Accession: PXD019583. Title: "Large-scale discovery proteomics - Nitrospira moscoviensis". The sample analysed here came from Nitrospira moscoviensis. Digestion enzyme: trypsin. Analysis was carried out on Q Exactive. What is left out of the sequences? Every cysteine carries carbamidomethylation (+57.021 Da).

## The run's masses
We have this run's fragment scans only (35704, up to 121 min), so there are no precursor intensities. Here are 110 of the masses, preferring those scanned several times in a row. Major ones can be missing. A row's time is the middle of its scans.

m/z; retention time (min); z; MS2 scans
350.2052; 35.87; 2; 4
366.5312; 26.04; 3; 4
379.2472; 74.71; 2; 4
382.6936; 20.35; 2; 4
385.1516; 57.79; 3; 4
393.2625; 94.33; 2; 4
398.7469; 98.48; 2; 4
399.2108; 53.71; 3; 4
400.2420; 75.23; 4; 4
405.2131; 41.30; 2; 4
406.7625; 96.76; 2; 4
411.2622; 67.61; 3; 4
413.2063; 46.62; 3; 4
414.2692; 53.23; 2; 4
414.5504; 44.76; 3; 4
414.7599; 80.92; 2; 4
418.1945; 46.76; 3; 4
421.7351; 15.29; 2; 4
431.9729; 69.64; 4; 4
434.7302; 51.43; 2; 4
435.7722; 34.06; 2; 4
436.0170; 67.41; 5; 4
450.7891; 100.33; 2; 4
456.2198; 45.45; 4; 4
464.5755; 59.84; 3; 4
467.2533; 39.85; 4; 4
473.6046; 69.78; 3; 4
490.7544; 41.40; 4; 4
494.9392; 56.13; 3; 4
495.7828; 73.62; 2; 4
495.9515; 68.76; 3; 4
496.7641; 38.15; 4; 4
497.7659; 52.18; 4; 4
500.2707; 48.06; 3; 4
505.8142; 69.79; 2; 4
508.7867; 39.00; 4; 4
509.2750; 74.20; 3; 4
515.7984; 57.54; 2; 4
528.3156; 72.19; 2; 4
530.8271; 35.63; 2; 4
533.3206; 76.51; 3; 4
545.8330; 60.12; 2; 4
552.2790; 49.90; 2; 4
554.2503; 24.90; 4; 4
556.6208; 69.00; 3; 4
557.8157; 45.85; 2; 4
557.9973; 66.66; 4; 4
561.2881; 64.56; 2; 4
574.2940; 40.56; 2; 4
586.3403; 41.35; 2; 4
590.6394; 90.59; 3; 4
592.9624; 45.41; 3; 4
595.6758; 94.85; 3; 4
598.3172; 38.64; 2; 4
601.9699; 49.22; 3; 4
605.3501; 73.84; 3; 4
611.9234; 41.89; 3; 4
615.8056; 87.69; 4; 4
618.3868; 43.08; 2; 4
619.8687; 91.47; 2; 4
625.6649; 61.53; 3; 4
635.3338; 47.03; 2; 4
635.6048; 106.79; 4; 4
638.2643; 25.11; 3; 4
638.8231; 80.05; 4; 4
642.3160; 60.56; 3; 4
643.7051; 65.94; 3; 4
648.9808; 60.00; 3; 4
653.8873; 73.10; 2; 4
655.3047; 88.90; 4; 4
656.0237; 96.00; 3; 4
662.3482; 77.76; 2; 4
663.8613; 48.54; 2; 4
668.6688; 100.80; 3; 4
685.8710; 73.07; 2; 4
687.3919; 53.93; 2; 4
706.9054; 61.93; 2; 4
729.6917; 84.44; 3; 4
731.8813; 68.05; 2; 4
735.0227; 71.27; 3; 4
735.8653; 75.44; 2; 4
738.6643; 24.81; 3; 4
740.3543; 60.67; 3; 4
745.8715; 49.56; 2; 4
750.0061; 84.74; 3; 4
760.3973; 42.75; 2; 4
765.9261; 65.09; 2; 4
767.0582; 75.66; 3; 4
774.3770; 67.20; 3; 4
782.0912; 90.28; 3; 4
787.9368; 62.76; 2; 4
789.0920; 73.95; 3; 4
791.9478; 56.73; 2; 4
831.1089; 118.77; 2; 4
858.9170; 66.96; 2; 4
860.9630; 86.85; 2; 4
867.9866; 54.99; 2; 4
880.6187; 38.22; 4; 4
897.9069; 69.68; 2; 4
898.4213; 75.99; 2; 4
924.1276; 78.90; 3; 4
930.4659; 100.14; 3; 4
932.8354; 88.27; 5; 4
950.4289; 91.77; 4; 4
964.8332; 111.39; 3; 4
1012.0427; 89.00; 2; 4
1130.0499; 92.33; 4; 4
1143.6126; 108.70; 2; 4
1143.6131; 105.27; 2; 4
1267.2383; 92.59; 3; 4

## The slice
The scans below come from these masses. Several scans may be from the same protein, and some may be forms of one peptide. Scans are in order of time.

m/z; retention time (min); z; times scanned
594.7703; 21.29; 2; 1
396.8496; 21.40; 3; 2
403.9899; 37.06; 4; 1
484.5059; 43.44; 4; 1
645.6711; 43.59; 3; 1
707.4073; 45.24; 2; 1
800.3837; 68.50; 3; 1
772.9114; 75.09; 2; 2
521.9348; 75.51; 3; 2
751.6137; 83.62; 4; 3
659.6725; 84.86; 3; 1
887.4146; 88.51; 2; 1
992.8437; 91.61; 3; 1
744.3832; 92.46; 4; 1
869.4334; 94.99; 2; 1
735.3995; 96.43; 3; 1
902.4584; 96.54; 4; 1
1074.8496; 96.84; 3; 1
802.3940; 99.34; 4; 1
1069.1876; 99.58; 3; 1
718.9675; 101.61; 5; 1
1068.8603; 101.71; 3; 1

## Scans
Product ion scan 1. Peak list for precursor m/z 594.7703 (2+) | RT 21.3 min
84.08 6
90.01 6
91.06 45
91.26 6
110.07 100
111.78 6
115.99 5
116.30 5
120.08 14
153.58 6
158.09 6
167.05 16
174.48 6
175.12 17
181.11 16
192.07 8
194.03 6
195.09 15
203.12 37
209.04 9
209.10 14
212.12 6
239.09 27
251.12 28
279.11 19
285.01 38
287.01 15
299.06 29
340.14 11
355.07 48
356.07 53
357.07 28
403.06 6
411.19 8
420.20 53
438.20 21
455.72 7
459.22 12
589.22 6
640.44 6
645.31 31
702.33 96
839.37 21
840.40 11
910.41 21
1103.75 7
Hits:
1. FMAHGPCGGVR (0.99)
Peaks accounted for: imm H 110.07; y7 702.33; y8^2 420.20; y6 645.31; a2 251.12; b2 279.11; y1 175.12; imm F 120.08; internal MAH 340.14; y9^2 455.72; y1-NH3 158.09

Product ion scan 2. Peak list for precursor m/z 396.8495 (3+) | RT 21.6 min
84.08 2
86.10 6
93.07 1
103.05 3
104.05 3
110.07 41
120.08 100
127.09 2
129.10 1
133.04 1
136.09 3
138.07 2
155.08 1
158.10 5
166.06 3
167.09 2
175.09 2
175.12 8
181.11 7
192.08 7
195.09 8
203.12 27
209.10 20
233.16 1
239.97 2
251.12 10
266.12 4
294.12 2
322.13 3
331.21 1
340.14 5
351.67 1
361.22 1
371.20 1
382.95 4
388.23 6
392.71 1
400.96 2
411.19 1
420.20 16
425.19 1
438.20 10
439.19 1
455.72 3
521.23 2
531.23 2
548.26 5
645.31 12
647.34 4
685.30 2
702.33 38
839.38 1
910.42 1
Same neutral mass as scan 1, at another charge and at about the same time. Recurring here: scan 1's y1, y6, y7, y8^2 and y9^2.
Hits:
1. FMAHGPCGGVR (0.99)
Peaks accounted for: imm F 120.08; imm H 110.07; y7 702.33; internal AH 209.10; y8^2 420.20; y6 645.31; a2 251.12; y1 175.12; internal HG 195.09; internal AH-CO 181.11; y4 388.23; internal MAH 340.14; y5 548.26; internal AHG 266.12; imm M 104.05; y9^2 455.72; internal HG-CO 167.09; internal GP-CO 127.09; y7-NH3 685.30; y10^2 521.23; y5-NH3 531.23; y8 839.38; internal GP 155.08; y3 331.21; imm C(cam) 133.04; y9 910.42; y7^2 351.67; y4-NH3 371.20

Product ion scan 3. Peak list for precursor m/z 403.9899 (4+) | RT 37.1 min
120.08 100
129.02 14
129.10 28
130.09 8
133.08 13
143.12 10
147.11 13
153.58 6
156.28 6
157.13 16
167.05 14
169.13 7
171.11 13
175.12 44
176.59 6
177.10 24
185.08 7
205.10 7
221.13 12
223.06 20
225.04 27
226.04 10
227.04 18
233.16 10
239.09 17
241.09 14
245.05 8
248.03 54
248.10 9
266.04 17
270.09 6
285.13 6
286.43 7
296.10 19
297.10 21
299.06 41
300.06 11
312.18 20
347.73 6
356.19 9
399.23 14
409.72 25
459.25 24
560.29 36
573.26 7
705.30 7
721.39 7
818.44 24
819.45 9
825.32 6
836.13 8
Hits:
1. AKGAAIVALPMKDTVK (0.90)
Peaks accounted for: b3-H2O^2 120.08; y1-H2O 129.10; y7^2 409.72; y7 818.44; b5 399.23; y1 147.11; y1-NH3 130.09; y6 721.39

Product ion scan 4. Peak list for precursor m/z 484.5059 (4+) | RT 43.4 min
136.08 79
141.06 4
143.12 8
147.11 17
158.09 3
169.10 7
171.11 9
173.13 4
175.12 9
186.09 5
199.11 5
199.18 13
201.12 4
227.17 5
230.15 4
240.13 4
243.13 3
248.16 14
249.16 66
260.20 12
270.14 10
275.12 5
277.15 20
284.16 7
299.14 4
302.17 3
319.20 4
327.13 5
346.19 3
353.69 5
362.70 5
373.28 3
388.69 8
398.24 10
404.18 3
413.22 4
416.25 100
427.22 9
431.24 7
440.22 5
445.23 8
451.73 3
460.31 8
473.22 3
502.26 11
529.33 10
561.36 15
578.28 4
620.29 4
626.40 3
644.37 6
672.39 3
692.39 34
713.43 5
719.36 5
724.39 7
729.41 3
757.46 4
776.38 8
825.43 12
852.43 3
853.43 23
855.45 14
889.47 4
Hits:
1. TPHHFVGINADGQTSIIK (0.99)
Peaks accounted for: y1 147.11; y5 561.36; y2 260.20; b9^2 502.26; a2 171.11; b7 776.38; b7^2 388.69; b8^2 445.23; y4 460.31; y8^2 431.24; b2 199.11; b6 719.36; b5 620.29; b8 889.47; y6-NH3 672.39; y3 373.28; b4 473.22; y7-NH3 729.41

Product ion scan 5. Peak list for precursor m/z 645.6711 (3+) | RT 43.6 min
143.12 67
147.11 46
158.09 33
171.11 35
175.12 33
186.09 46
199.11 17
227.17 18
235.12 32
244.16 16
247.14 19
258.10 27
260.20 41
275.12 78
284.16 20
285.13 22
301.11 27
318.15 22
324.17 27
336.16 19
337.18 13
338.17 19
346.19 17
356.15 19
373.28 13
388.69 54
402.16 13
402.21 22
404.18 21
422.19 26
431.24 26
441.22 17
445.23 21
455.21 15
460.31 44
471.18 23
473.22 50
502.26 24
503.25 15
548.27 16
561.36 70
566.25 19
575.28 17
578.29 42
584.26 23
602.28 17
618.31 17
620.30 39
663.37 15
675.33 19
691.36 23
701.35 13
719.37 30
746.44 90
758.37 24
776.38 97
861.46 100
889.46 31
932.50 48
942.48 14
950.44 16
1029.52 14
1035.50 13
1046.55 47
The same neutral mass as scan 4, in a different charge state and at about the same time. Shared peaks include scan 4's b8^2, b9^2, y1, y2, y3, y4, y5 and y8^2.
Hits:
1. TPHHFVGINADGQTSIIK (0.99)
Peaks accounted for: y8 861.46; b7 776.38; y7 746.44; internal HH 275.12; y5 561.36; b7^2 388.69; b4 473.22; y9 932.50; y10 1046.55; y1 147.11; internal NA 186.09; y4 460.31; y2 260.20; b5 620.30; a2 171.11; internal NA-CO 158.09; internal PH 235.12; b8 889.46; b6 719.37; internal NAD 301.11; internal HHF 422.19; y8^2 431.24; b7-H2O 758.37; b9^2 502.26; a6 691.36; internal HF 285.13; b3-H2O 318.15; b8^2 445.23; b3 336.16; internal PHHFVG 675.33; internal II 227.17; internal HFVG 441.22; b2 199.11; b5-H2O 602.28; internal PHHFV 618.31; b4-H2O 455.21; y10-NH3 1029.52; y3 373.28; internal DGQT 402.16; b6-H2O 701.35

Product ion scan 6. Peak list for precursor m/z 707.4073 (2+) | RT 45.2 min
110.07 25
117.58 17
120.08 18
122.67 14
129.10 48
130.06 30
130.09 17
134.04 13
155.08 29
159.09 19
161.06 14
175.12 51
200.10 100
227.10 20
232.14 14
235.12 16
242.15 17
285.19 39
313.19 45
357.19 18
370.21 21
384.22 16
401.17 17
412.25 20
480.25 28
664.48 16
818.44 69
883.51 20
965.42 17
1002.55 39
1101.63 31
Hits:
1. GAAIVALPMKDTVK (0.90)
Peaks accounted for: b3 200.10; y7 818.44; y1-H2O 129.10; b4 313.19; a4 285.19; y10 1101.63; b5 412.25; internal PMK 357.19; y1-NH3 130.09

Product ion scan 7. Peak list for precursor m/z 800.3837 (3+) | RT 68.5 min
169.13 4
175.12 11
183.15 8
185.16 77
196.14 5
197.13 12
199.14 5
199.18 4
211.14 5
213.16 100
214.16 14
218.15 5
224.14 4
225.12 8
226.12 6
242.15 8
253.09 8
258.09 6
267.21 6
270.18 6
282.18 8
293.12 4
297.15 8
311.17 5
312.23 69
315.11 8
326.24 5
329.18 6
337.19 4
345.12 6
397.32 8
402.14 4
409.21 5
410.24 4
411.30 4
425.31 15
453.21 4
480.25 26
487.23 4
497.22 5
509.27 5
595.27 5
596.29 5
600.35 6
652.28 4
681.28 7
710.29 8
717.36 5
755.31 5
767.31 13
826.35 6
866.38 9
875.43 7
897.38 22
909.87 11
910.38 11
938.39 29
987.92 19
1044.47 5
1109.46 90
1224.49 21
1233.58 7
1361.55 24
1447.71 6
Hits:
1. LVVIVGPCSIHDPDAACDYAAR (0.99)
Peaks accounted for: b2 213.16; y10 1109.46; a2 185.16; b3 312.23; y17^2 938.39; y4 480.25; y12 1361.55; y8 897.38; y11 1224.49; y18^2 987.92; b4 425.31; y1 175.12; y16^2 909.87; internal HD 253.09; a4 397.32; internal PCSIHD 710.29; internal GPC 315.11; y12^2 681.28; internal PCS 345.12; y7 826.35; internal PC 258.09; internal IVG 270.18; y6 755.31; y19^2 1044.47; internal VV 199.14; internal SIHD 453.21; internal VVIV 411.30; internal GPCS 402.14

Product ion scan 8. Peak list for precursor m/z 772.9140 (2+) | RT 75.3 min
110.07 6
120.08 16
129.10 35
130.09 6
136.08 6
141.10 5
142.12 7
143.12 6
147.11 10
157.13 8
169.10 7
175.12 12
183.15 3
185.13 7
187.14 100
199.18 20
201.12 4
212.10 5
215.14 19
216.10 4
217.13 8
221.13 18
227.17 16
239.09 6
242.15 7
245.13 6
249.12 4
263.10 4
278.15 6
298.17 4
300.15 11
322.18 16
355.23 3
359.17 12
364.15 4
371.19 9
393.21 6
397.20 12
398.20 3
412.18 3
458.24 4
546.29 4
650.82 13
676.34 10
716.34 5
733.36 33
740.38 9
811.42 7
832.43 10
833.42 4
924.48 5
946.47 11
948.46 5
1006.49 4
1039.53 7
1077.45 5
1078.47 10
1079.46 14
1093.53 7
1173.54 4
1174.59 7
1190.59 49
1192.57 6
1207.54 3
Hits:
1. ILQPFNVGPAGEFR (0.99)
Peaks accounted for: y11 1190.59; y7 733.36; a2 199.18; b2 227.17; imm F 120.08; y12-H2O^2 650.82; internal PFN 359.17; y1 175.12; y9 946.47; y8 832.43; y6 676.34; y10 1093.53; y7-NH3 716.34; internal PFNV 458.24; b3 355.23

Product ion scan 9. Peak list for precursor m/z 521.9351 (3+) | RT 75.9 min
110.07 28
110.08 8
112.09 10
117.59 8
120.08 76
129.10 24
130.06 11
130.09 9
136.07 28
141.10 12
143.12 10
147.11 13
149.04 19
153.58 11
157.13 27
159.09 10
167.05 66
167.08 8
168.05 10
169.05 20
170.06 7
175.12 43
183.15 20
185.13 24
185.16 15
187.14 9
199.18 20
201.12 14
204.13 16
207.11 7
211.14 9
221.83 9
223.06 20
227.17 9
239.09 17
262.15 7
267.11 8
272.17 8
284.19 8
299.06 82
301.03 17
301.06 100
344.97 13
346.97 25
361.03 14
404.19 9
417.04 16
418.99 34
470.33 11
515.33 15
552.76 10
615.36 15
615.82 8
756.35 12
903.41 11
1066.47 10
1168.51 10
Hits:
1. IALVTYFHEEWR (0.90)
Peaks accounted for: imm F 120.08; y1 175.12; imm Y 136.07; imm H 110.07; a2 157.13; b2 185.13; y5 756.35; y6 903.41; imm W 159.09; y7 1066.47; imm R-NH3 112.09

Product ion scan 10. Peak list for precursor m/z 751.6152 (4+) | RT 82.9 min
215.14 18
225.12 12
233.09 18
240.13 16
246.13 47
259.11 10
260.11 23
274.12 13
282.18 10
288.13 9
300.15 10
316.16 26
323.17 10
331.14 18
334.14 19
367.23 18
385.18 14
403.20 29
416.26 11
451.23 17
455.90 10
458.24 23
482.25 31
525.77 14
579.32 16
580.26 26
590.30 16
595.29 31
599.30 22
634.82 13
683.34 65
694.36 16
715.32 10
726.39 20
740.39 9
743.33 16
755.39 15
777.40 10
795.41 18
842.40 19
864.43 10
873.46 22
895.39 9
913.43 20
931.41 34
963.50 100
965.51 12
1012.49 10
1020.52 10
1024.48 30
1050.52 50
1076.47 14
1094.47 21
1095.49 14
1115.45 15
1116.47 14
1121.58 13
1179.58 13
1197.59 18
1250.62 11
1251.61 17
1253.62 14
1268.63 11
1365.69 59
Hits:
1. YSTPGPAGAEYVAVCLPAFSPATVHRDPA picked at isotope +2 (0.90)
Peaks accounted for: y9 963.50; y13^2 683.34; y13 1365.69; y10 1050.52; internal CL-CO 246.13; b10 931.41; y9^2 482.25; y5 595.29; internal PAFS 403.20; internal PAF 316.16; internal VC 260.11; y4 458.24; y11^2 599.30; b11 1094.47; b3-H2O 334.14; internal AVC 331.14; b2-H2O 233.09; y7 795.41; y11 1197.59; y12-NH3 1251.61; internal PGPAGA 451.23; y11-H2O^2 590.30; y6 694.36; y10^2 525.77; b11-H2O 1076.47; y12^2 634.82; internal CL 274.12; y11-H2O 1179.58; y12-H2O 1250.62; y12 1268.63; internal PGPA 323.17; internal LPA 282.18; y13^3 455.90; y7-H2O 777.40

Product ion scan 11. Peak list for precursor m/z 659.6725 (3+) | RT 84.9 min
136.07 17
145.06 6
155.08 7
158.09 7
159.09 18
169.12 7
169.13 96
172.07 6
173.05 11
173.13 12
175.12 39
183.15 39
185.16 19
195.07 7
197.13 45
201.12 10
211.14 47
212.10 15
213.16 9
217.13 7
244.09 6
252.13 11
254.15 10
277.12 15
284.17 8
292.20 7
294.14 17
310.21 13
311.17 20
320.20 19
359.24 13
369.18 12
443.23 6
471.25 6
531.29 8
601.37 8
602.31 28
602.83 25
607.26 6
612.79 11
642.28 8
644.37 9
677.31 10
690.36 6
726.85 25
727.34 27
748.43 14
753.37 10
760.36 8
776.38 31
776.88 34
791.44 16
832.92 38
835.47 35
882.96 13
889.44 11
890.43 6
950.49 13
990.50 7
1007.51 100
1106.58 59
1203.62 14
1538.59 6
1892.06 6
Hits:
1. NPVLVVENFWSTEERR picked at isotope +2 (0.99)
Peaks accounted for: y1 175.12; y13^2 832.92; y12^2 M+1 776.88; y12^2 776.38; y11^2 M+1 727.34; y11^2 726.85; b3 311.17; imm W 159.09; b3-NH3 294.14; b2 212.10; internal PVL 310.21; y9^2 612.79; y10^2 677.31; y6-NH3 760.36; b2-NH3 195.07; y1-NH3 158.09; y5 690.36; y3-NH3 443.23

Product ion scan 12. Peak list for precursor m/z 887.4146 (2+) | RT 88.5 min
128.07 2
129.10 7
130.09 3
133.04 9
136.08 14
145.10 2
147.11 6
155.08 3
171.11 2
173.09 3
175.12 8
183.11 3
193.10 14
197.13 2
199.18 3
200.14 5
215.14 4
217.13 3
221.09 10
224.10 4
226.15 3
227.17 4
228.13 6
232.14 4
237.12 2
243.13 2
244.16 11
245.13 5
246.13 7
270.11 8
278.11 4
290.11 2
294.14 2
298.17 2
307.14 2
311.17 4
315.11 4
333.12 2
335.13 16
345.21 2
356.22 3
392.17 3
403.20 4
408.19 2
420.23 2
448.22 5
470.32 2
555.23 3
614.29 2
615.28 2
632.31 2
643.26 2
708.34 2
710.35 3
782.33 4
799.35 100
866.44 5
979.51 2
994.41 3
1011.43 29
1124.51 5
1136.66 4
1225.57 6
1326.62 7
Hits:
1. GYNLTTLPDPFYCGR (0.99)
Peaks accounted for: y6 799.35; y8 1011.43; b3 335.13; imm Y 136.08; a2 193.10; b2 221.09; imm C(cam) 133.04; y1 175.12; y11 1326.62; y10 1225.57; internal NL 228.13; internal PF 245.13; y9 1124.51; internal NL-CO 200.14; b4 448.22; internal YN 278.11; y6-NH3 782.33; y2 232.14; internal LT 215.14; y4 555.23; y3 392.17; internal PF-CO 217.13; y8-NH3 994.41; b6-H2O 632.31; a3 307.14; internal PFY 408.19; internal LT-H2O 197.13

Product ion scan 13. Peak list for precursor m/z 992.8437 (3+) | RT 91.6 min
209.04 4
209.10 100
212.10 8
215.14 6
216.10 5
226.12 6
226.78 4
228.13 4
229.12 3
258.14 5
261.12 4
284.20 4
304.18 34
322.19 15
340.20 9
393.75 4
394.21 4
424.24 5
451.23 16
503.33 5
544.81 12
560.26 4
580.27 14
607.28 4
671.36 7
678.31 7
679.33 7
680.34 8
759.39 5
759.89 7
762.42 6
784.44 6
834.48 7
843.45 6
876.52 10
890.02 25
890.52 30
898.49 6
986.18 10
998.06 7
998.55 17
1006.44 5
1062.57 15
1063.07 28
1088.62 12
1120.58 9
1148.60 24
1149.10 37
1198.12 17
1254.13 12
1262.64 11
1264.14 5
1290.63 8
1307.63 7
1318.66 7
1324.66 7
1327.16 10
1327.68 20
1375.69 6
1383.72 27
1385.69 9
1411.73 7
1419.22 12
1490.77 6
Hits:
1. HALEEVGDETDIVLIHDAVRPFLTER picked at isotope +2 (0.90)
Peaks accounted for: b2 209.10; y20^2 M+1 1149.10; b3-H2O 304.18; y15^2 M+1 890.52; y18^2 M+1 1063.07; y24^2 1383.72; y15^2 890.02; y20^2 1148.60; b24-NH3^2 1327.68; y21^2 1198.12; b4 451.23; y18^2 1062.57; b3 322.19; b5 580.27; y9 1088.62; y9^2 544.81; y22-NH3^2 1254.13; y25^2 1419.22; y22^2 1262.64; y23^2 1327.16; prec-H2O^3 986.18; b6 M+1 680.34; y23-NH3^2 1318.66; b6 679.33; y17^2 998.06; b4^2 226.12; y6 762.42; internal LT 215.14; internal EV 229.12

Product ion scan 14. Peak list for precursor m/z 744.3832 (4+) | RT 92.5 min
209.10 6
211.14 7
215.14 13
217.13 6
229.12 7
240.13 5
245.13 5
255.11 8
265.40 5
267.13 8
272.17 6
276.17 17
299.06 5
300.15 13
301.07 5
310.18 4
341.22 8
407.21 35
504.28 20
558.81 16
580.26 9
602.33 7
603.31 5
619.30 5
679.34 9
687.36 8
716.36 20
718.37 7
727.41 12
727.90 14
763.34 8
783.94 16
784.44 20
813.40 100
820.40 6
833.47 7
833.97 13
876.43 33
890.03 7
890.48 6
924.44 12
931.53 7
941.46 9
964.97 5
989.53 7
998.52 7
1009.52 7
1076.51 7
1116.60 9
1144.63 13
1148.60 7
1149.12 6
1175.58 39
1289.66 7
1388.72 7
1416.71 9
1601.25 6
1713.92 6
Hits:
1. HALEEVGDETDIVLIHDAVRPFLTER (0.90)
Peaks accounted for: y13^2 M+1 784.44; y13^2 783.94; y14^2 M+1 833.97; b6 679.34; y14^2 833.47; y20^2 1148.60; y10^2 602.33; b2 209.10

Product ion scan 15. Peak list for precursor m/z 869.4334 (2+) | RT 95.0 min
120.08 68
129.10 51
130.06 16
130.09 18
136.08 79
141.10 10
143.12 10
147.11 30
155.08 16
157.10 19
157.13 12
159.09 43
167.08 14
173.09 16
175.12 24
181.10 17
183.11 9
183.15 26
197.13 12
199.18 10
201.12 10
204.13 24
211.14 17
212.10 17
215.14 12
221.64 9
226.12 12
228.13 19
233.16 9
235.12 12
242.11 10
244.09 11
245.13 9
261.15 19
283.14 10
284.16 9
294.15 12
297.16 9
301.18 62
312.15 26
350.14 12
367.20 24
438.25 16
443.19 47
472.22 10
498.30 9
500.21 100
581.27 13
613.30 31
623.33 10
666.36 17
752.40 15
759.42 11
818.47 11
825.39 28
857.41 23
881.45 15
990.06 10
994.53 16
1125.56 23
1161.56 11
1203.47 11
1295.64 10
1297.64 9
Hits:
1. [-17.0265]-QSIMGLMLESNLHPGK (0.99)
Peaks accounted for: b5 500.21; y3 301.18; y1-H2O 129.10; b4 443.19; b6 613.30; y1 147.11; b3 312.15; y2 204.13; b8 857.41; y10 1125.56; y1-NH3 130.09; y4 438.25; y9 994.53; y7 752.40; y8 881.45; b3-H2O 294.15; a5 472.22; a3 284.16

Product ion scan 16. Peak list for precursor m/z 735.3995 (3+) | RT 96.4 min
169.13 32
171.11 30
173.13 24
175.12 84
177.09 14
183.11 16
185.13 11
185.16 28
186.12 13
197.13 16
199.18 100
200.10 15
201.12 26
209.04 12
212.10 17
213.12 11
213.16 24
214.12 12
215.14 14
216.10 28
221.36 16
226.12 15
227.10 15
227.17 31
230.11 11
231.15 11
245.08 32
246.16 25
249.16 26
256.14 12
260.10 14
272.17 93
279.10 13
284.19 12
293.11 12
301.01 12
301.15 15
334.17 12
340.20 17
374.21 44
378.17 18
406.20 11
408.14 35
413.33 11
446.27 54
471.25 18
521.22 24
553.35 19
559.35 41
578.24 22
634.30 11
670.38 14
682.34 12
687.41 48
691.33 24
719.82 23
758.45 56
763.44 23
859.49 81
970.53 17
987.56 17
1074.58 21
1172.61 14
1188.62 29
Hits:
1. LIDEYIGLVNSQTAQLSIAR (0.99)
Peaks accounted for: a2 199.18; y1 175.12; y8 859.49; y7 758.45; y4 446.27; y6 687.41; y5 559.35; internal DEY 408.14; internal DE 245.08; b2 227.17; internal IG 171.11; y11 1188.62; internal LV-CO 185.16; internal SQ 216.10; internal LS 201.12; y2 246.16; internal IDEY 521.22; internal LV 213.16; internal LS-CO 173.13; y10 1074.58; b4 471.25; y9-NH3 970.53; internal QT-H2O 212.10; y9 987.56; internal LS-H2O 183.11; internal VNS 301.15; internal AQ 200.10; y6-NH3 670.38; internal VN-CO 186.12; internal VN 214.12; internal IGL 284.19; internal EY 293.11; internal YIG 334.17; internal IA 185.13; internal QT 230.11; b5 634.30

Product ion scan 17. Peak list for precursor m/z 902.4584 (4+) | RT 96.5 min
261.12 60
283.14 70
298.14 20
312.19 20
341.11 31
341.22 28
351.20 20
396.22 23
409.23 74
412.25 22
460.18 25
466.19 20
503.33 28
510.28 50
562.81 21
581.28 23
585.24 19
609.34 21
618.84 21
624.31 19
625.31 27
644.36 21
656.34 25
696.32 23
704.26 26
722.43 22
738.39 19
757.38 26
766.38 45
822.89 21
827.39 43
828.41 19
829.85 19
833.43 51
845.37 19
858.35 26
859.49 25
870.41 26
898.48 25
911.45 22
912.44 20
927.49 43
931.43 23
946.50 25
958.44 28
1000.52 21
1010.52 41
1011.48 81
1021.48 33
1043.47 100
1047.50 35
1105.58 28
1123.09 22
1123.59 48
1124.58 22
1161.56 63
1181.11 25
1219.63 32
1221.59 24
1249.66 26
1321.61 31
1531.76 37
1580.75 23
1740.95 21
Hits:
1. VLQASPAVDEIILAVPQSEM[+15.9949]DYCLSHLVTPHR picked at isotope +2 (0.90)
Peaks accounted for: y17^2 1043.47; y17-CH4SO^2 1011.48; y3 409.23; y4 510.28; b11 1123.59; b10 1010.52; y10 1219.63; b3 341.22; b11-H2O 1105.58; internal PAVDEI 625.31; y7 859.49; internal AVPQ 396.22; y6 722.43; b4 412.25; y5 609.34; y13^2 822.89

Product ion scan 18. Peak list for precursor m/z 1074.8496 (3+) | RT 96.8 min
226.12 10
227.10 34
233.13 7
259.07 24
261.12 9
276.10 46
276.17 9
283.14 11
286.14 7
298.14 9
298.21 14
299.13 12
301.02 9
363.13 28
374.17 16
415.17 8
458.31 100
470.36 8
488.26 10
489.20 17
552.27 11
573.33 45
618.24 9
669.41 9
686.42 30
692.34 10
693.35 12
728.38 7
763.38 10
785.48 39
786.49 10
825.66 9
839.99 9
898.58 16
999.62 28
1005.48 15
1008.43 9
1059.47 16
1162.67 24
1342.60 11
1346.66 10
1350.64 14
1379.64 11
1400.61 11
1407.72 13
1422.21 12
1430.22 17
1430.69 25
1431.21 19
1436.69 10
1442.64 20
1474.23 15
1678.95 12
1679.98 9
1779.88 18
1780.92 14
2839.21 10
Hits:
1. M[+15.9949]QSPAGWREPGQTPEFDEYTIVLN[+0.9840]GLLR picked at isotope +1 (0.70)
2. something unlisted (0.30)
Peaks accounted for: y4 458.31; b2 276.10; y5 573.33; y7 785.48; internal EP 227.10; y6 686.42; y9 999.62; b3 363.13; b2-NH3 259.07; y10 1162.67; b13 1442.64; y25^2 1430.22; internal PEFD 489.20; y8 898.58; internal PEF 374.17; b9 1059.47; b3-CH4SO 299.13; internal PGQ 283.14; internal PAG 226.12; internal PEFDE 618.24; internal LN[+0.9840]G 286.14

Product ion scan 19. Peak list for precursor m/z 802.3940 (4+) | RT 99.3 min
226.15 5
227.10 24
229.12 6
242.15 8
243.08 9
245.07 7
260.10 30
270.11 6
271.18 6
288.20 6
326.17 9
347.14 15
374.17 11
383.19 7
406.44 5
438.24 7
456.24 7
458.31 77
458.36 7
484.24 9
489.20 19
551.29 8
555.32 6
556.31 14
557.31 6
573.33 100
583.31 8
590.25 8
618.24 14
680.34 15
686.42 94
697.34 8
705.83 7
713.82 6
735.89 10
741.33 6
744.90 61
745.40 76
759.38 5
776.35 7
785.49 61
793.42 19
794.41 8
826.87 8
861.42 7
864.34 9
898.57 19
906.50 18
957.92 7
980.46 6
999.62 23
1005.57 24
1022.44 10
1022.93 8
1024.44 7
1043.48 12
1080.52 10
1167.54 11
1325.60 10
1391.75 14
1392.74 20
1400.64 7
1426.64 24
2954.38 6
Hits:
1. MQSPAGWREPGQTPEFDEYTIVLN[+0.9840]GLLR picked at isotope +1 (0.90)
Peaks accounted for: y5 573.33; y6 686.42; y4 458.31; y7 785.49; b2 260.10; internal EP 227.10; b13 1426.64; y9 999.62; internal PEFD 489.20; y8 898.57; b3 347.14; y5-NH3 556.31; internal PEFDE 618.24; b9 1043.48; internal PEF 374.17; b18^2 1022.44; b12 1325.60; b2-NH3 243.08; b15^2 826.87; internal PAGWRE 697.34; b17^2 957.92; internal DE 245.07; y2 288.20; b13^2 713.82; internal LN[+0.9840] 229.12; y2-NH3 271.18

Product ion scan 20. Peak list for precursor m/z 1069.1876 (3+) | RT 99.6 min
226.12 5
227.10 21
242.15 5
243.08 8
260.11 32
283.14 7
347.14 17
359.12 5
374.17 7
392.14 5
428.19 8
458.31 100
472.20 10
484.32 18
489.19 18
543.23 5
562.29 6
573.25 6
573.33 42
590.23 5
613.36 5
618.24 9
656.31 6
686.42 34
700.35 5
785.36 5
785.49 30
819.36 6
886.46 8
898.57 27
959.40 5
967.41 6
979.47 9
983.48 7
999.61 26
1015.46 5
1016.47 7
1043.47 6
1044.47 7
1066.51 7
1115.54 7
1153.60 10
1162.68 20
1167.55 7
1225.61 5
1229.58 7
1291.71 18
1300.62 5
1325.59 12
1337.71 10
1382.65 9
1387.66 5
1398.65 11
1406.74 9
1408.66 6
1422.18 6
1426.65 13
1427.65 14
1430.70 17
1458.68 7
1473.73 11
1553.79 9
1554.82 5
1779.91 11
Hits:
1. MQSPAGWREPGQTPEFDEYTIVLN[+0.9840]GLLR (0.99)
Peaks accounted for: y4 458.31; y5 573.33; y6 686.42; b2 260.11; y7 785.49; y8 898.57; y9 999.61; internal EP 227.10; y10 1162.68; internal PEFD 489.19; y11 1291.71; b3 347.14; b13 M+1 1427.65; b13 1426.65; b12 1325.59; y15 1779.91; y26^2 1473.73; a13 1398.65; y12 1406.74; internal PEFDE 618.24; b2-NH3 243.08; internal PEF 374.17; internal PGQ 283.14; b9 M+1 1044.47; b9 1043.47; internal PAG 226.12; internal EFD 392.14

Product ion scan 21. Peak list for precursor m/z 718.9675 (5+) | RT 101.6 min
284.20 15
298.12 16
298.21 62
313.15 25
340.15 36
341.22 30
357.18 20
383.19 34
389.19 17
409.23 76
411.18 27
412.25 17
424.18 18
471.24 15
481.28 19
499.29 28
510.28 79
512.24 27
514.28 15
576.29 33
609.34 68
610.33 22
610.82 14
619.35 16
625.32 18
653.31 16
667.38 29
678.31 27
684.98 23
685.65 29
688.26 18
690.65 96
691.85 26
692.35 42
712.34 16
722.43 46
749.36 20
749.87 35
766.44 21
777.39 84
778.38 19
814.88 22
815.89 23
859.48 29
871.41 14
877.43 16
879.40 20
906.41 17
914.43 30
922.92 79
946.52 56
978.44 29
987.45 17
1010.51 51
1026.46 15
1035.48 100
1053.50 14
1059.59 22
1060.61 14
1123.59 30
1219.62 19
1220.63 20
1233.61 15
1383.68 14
Hits:
1. VLQASPAVDEIILAVPQSEMDYCLSHLVTPHR picked at isotope +2 (0.99)
Peaks accounted for: y17^2 1035.48; y17^3 690.65; y15^2 922.92; y4 510.28; y3 409.23; y5 609.34; internal ILA 298.21; y8 946.52; b10 1010.51; y6 722.43; y11^2 M+1 692.35; y12^2 M+1 749.87; internal PAVD 383.19; b3 341.22; b11 1123.59; b7 667.38; y7 859.48; y16-NH3^2 978.44; b5 499.29; internal PAVDE 512.24; y11^2 691.85; internal PQS 313.15; y13^2 814.88; y9 1059.59; b8 766.44; y14^2 879.40; y10 M+1 1220.63; y12^2 749.36; b5-H2O 481.28; y10 1219.62; internal PAVDEI 625.32; internal PQSEMD 688.26; b4 412.25; internal LAV 284.20; y21^2 1233.61; internal DEII 471.24

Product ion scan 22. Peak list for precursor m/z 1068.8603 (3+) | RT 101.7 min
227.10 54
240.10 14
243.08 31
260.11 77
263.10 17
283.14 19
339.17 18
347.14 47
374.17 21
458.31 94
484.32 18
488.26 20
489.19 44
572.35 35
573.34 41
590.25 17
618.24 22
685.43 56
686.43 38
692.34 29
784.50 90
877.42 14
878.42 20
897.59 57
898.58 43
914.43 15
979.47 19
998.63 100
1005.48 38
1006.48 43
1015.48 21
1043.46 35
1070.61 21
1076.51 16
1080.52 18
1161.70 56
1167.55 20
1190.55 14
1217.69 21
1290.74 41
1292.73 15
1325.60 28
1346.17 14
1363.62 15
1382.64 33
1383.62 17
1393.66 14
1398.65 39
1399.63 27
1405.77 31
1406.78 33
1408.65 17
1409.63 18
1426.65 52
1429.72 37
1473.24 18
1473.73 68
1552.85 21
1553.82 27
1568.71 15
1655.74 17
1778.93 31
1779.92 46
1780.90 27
Against scan 20, the neutral mass is about 0.98 Da lighter. The peaks in common include that scan's b2, b3, b9, b12, b13 and y4. Shifted by that mass: scan 20's y5 to 572.35, y6 to 685.43, y7 to 784.50, y8 to 897.59, y9 to 998.63.
Hits:
1. MQSPAGWREPGQTPEFDEYTIVLNGLLR (0.99)
Peaks accounted for: y9 998.63; y4 458.31; y7 784.50; b2 260.11; y8 897.59; y6 685.43; y10 1161.70; internal EP 227.10; b13 1426.65; b3 347.14; y15 M+1 1779.92; internal PEFD 489.19; y11 1290.74; a13 1398.65; y25^2 1429.72; y5 572.35; b9 1043.46; y12 M+1 1406.78; y12 1405.77; b2-NH3 243.08; y15 1778.93; b12 1325.60; internal PEFDE 618.24; internal PEF 374.17; y13 1552.85; a9 1015.48; internal PGQ 283.14; y26^2 1473.24; b13-NH3 1409.63; b13-H2O 1408.65; internal FD 263.10; b8 914.43

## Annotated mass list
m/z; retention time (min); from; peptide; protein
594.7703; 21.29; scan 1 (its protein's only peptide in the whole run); FMAHGPCGGVR; Methylene-tetrahydrofolate reductase C-terminal-like domain-containing protein (A0A0K2G830) (rests on one peptide)
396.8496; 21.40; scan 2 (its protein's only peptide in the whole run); FMAHGPCGGVR; Methylene-tetrahydrofolate reductase C-terminal-like domain-containing protein (A0A0K2G830) (rests on one peptide)
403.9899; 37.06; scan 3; AKGAAIVALPMKDTVK; ispD
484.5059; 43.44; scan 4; TPHHFVGINADGQTSIIK; aroF
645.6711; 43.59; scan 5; TPHHFVGINADGQTSIIK; aroF
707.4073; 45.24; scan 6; GAAIVALPMKDTVK; ispD
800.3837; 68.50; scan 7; LVVIVGPCSIHDPDAACDYAAR; aroF
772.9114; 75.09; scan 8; ILQPFNVGPAGEFR; Uncharacterized protein (A0A0K2GHD6)
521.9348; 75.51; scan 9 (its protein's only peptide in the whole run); IALVTYFHEEWR; Fe2OG dioxygenase domain-containing protein (A0A0K2GGJ4) (rests on one peptide)
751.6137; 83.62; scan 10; YSTPGPAGAEYVAVCLPAFSPATVHRDPA picked at isotope +2; Cupin (A0A0K2GHS6)
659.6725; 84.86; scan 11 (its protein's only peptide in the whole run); NPVLVVENFWSTEERR picked at isotope +2; Fe2OG dioxygenase domain-containing protein (A0A0K2GGJ4) (rests on one peptide)
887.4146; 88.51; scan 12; GYNLTTLPDPFYCGR; Uncharacterized protein (A0A0K2GHD6)
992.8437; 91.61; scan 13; HALEEVGDETDIVLIHDAVRPFLTER picked at isotope +2; ispD
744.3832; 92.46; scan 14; HALEEVGDETDIVLIHDAVRPFLTER; ispD
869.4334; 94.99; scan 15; [-17.0265]-QSIMGLMLESNLHPGK; aroF
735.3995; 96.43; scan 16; LIDEYIGLVNSQTAQLSIAR; Cupin (A0A0K2GHS6)
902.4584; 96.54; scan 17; VLQASPAVDEIILAVPQSEM[+15.9949]DYCLSHLVTPHR picked at isotope +2; ispD
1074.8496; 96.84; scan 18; M[+15.9949]QSPAGWREPGQTPEFDEYTIVLN[+0.9840]GLLR picked at isotope +1 (uncertain); Cupin (A0A0K2GHS6), if the peptide is right
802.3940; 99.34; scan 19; MQSPAGWREPGQTPEFDEYTIVLN[+0.9840]GLLR picked at isotope +1; Cupin (A0A0K2GHS6)
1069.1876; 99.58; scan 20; MQSPAGWREPGQTPEFDEYTIVLN[+0.9840]GLLR; Cupin (A0A0K2GHS6)
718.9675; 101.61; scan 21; VLQASPAVDEIILAVPQSEMDYCLSHLVTPHR picked at isotope +2; ispD
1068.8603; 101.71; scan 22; MQSPAGWREPGQTPEFDEYTIVLNGLLR; Cupin (A0A0K2GHS6)

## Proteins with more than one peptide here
- Scans 3, 6, 13, 14, 17 and 21: 4 peptides of 2-C-methyl-D-erythritol 4-phosphate cytidylyltransferase (ispD, A0A0K2GGX3). These scans cover residues 24-55, 75-100 and 111-126 of its 218 residues.
- Scans 4, 5, 7 and 15: 3 peptides of Phospho-2-dehydro-3-deoxyheptonate aldolase (aroF, A0A0K2GFW6). These scans cover residues 55-76, 206-223 and 296-311 of its 352 residues.
- Scans 8 and 12: 2 peptides of Uncharacterized protein (NITMOv2_3986, A0A0K2GHD6). These scans cover residues 48-62 and 71-84 of its 309 residues.
- Scans 9 and 11: 2 peptides of Fe2OG dioxygenase domain-containing protein (NITMOv2_3669, A0A0K2GGJ4). These scans cover residues 25-40 and 142-153 of its 227 residues.
- Scans 10, 16, 19, 20 and 22: 3 peptides of Cupin (NITMOv2_4099, A0A0K2GHS6). These scans cover residues 20-67 and 93-121 of its 121 residues. Scan 18 may belong here too.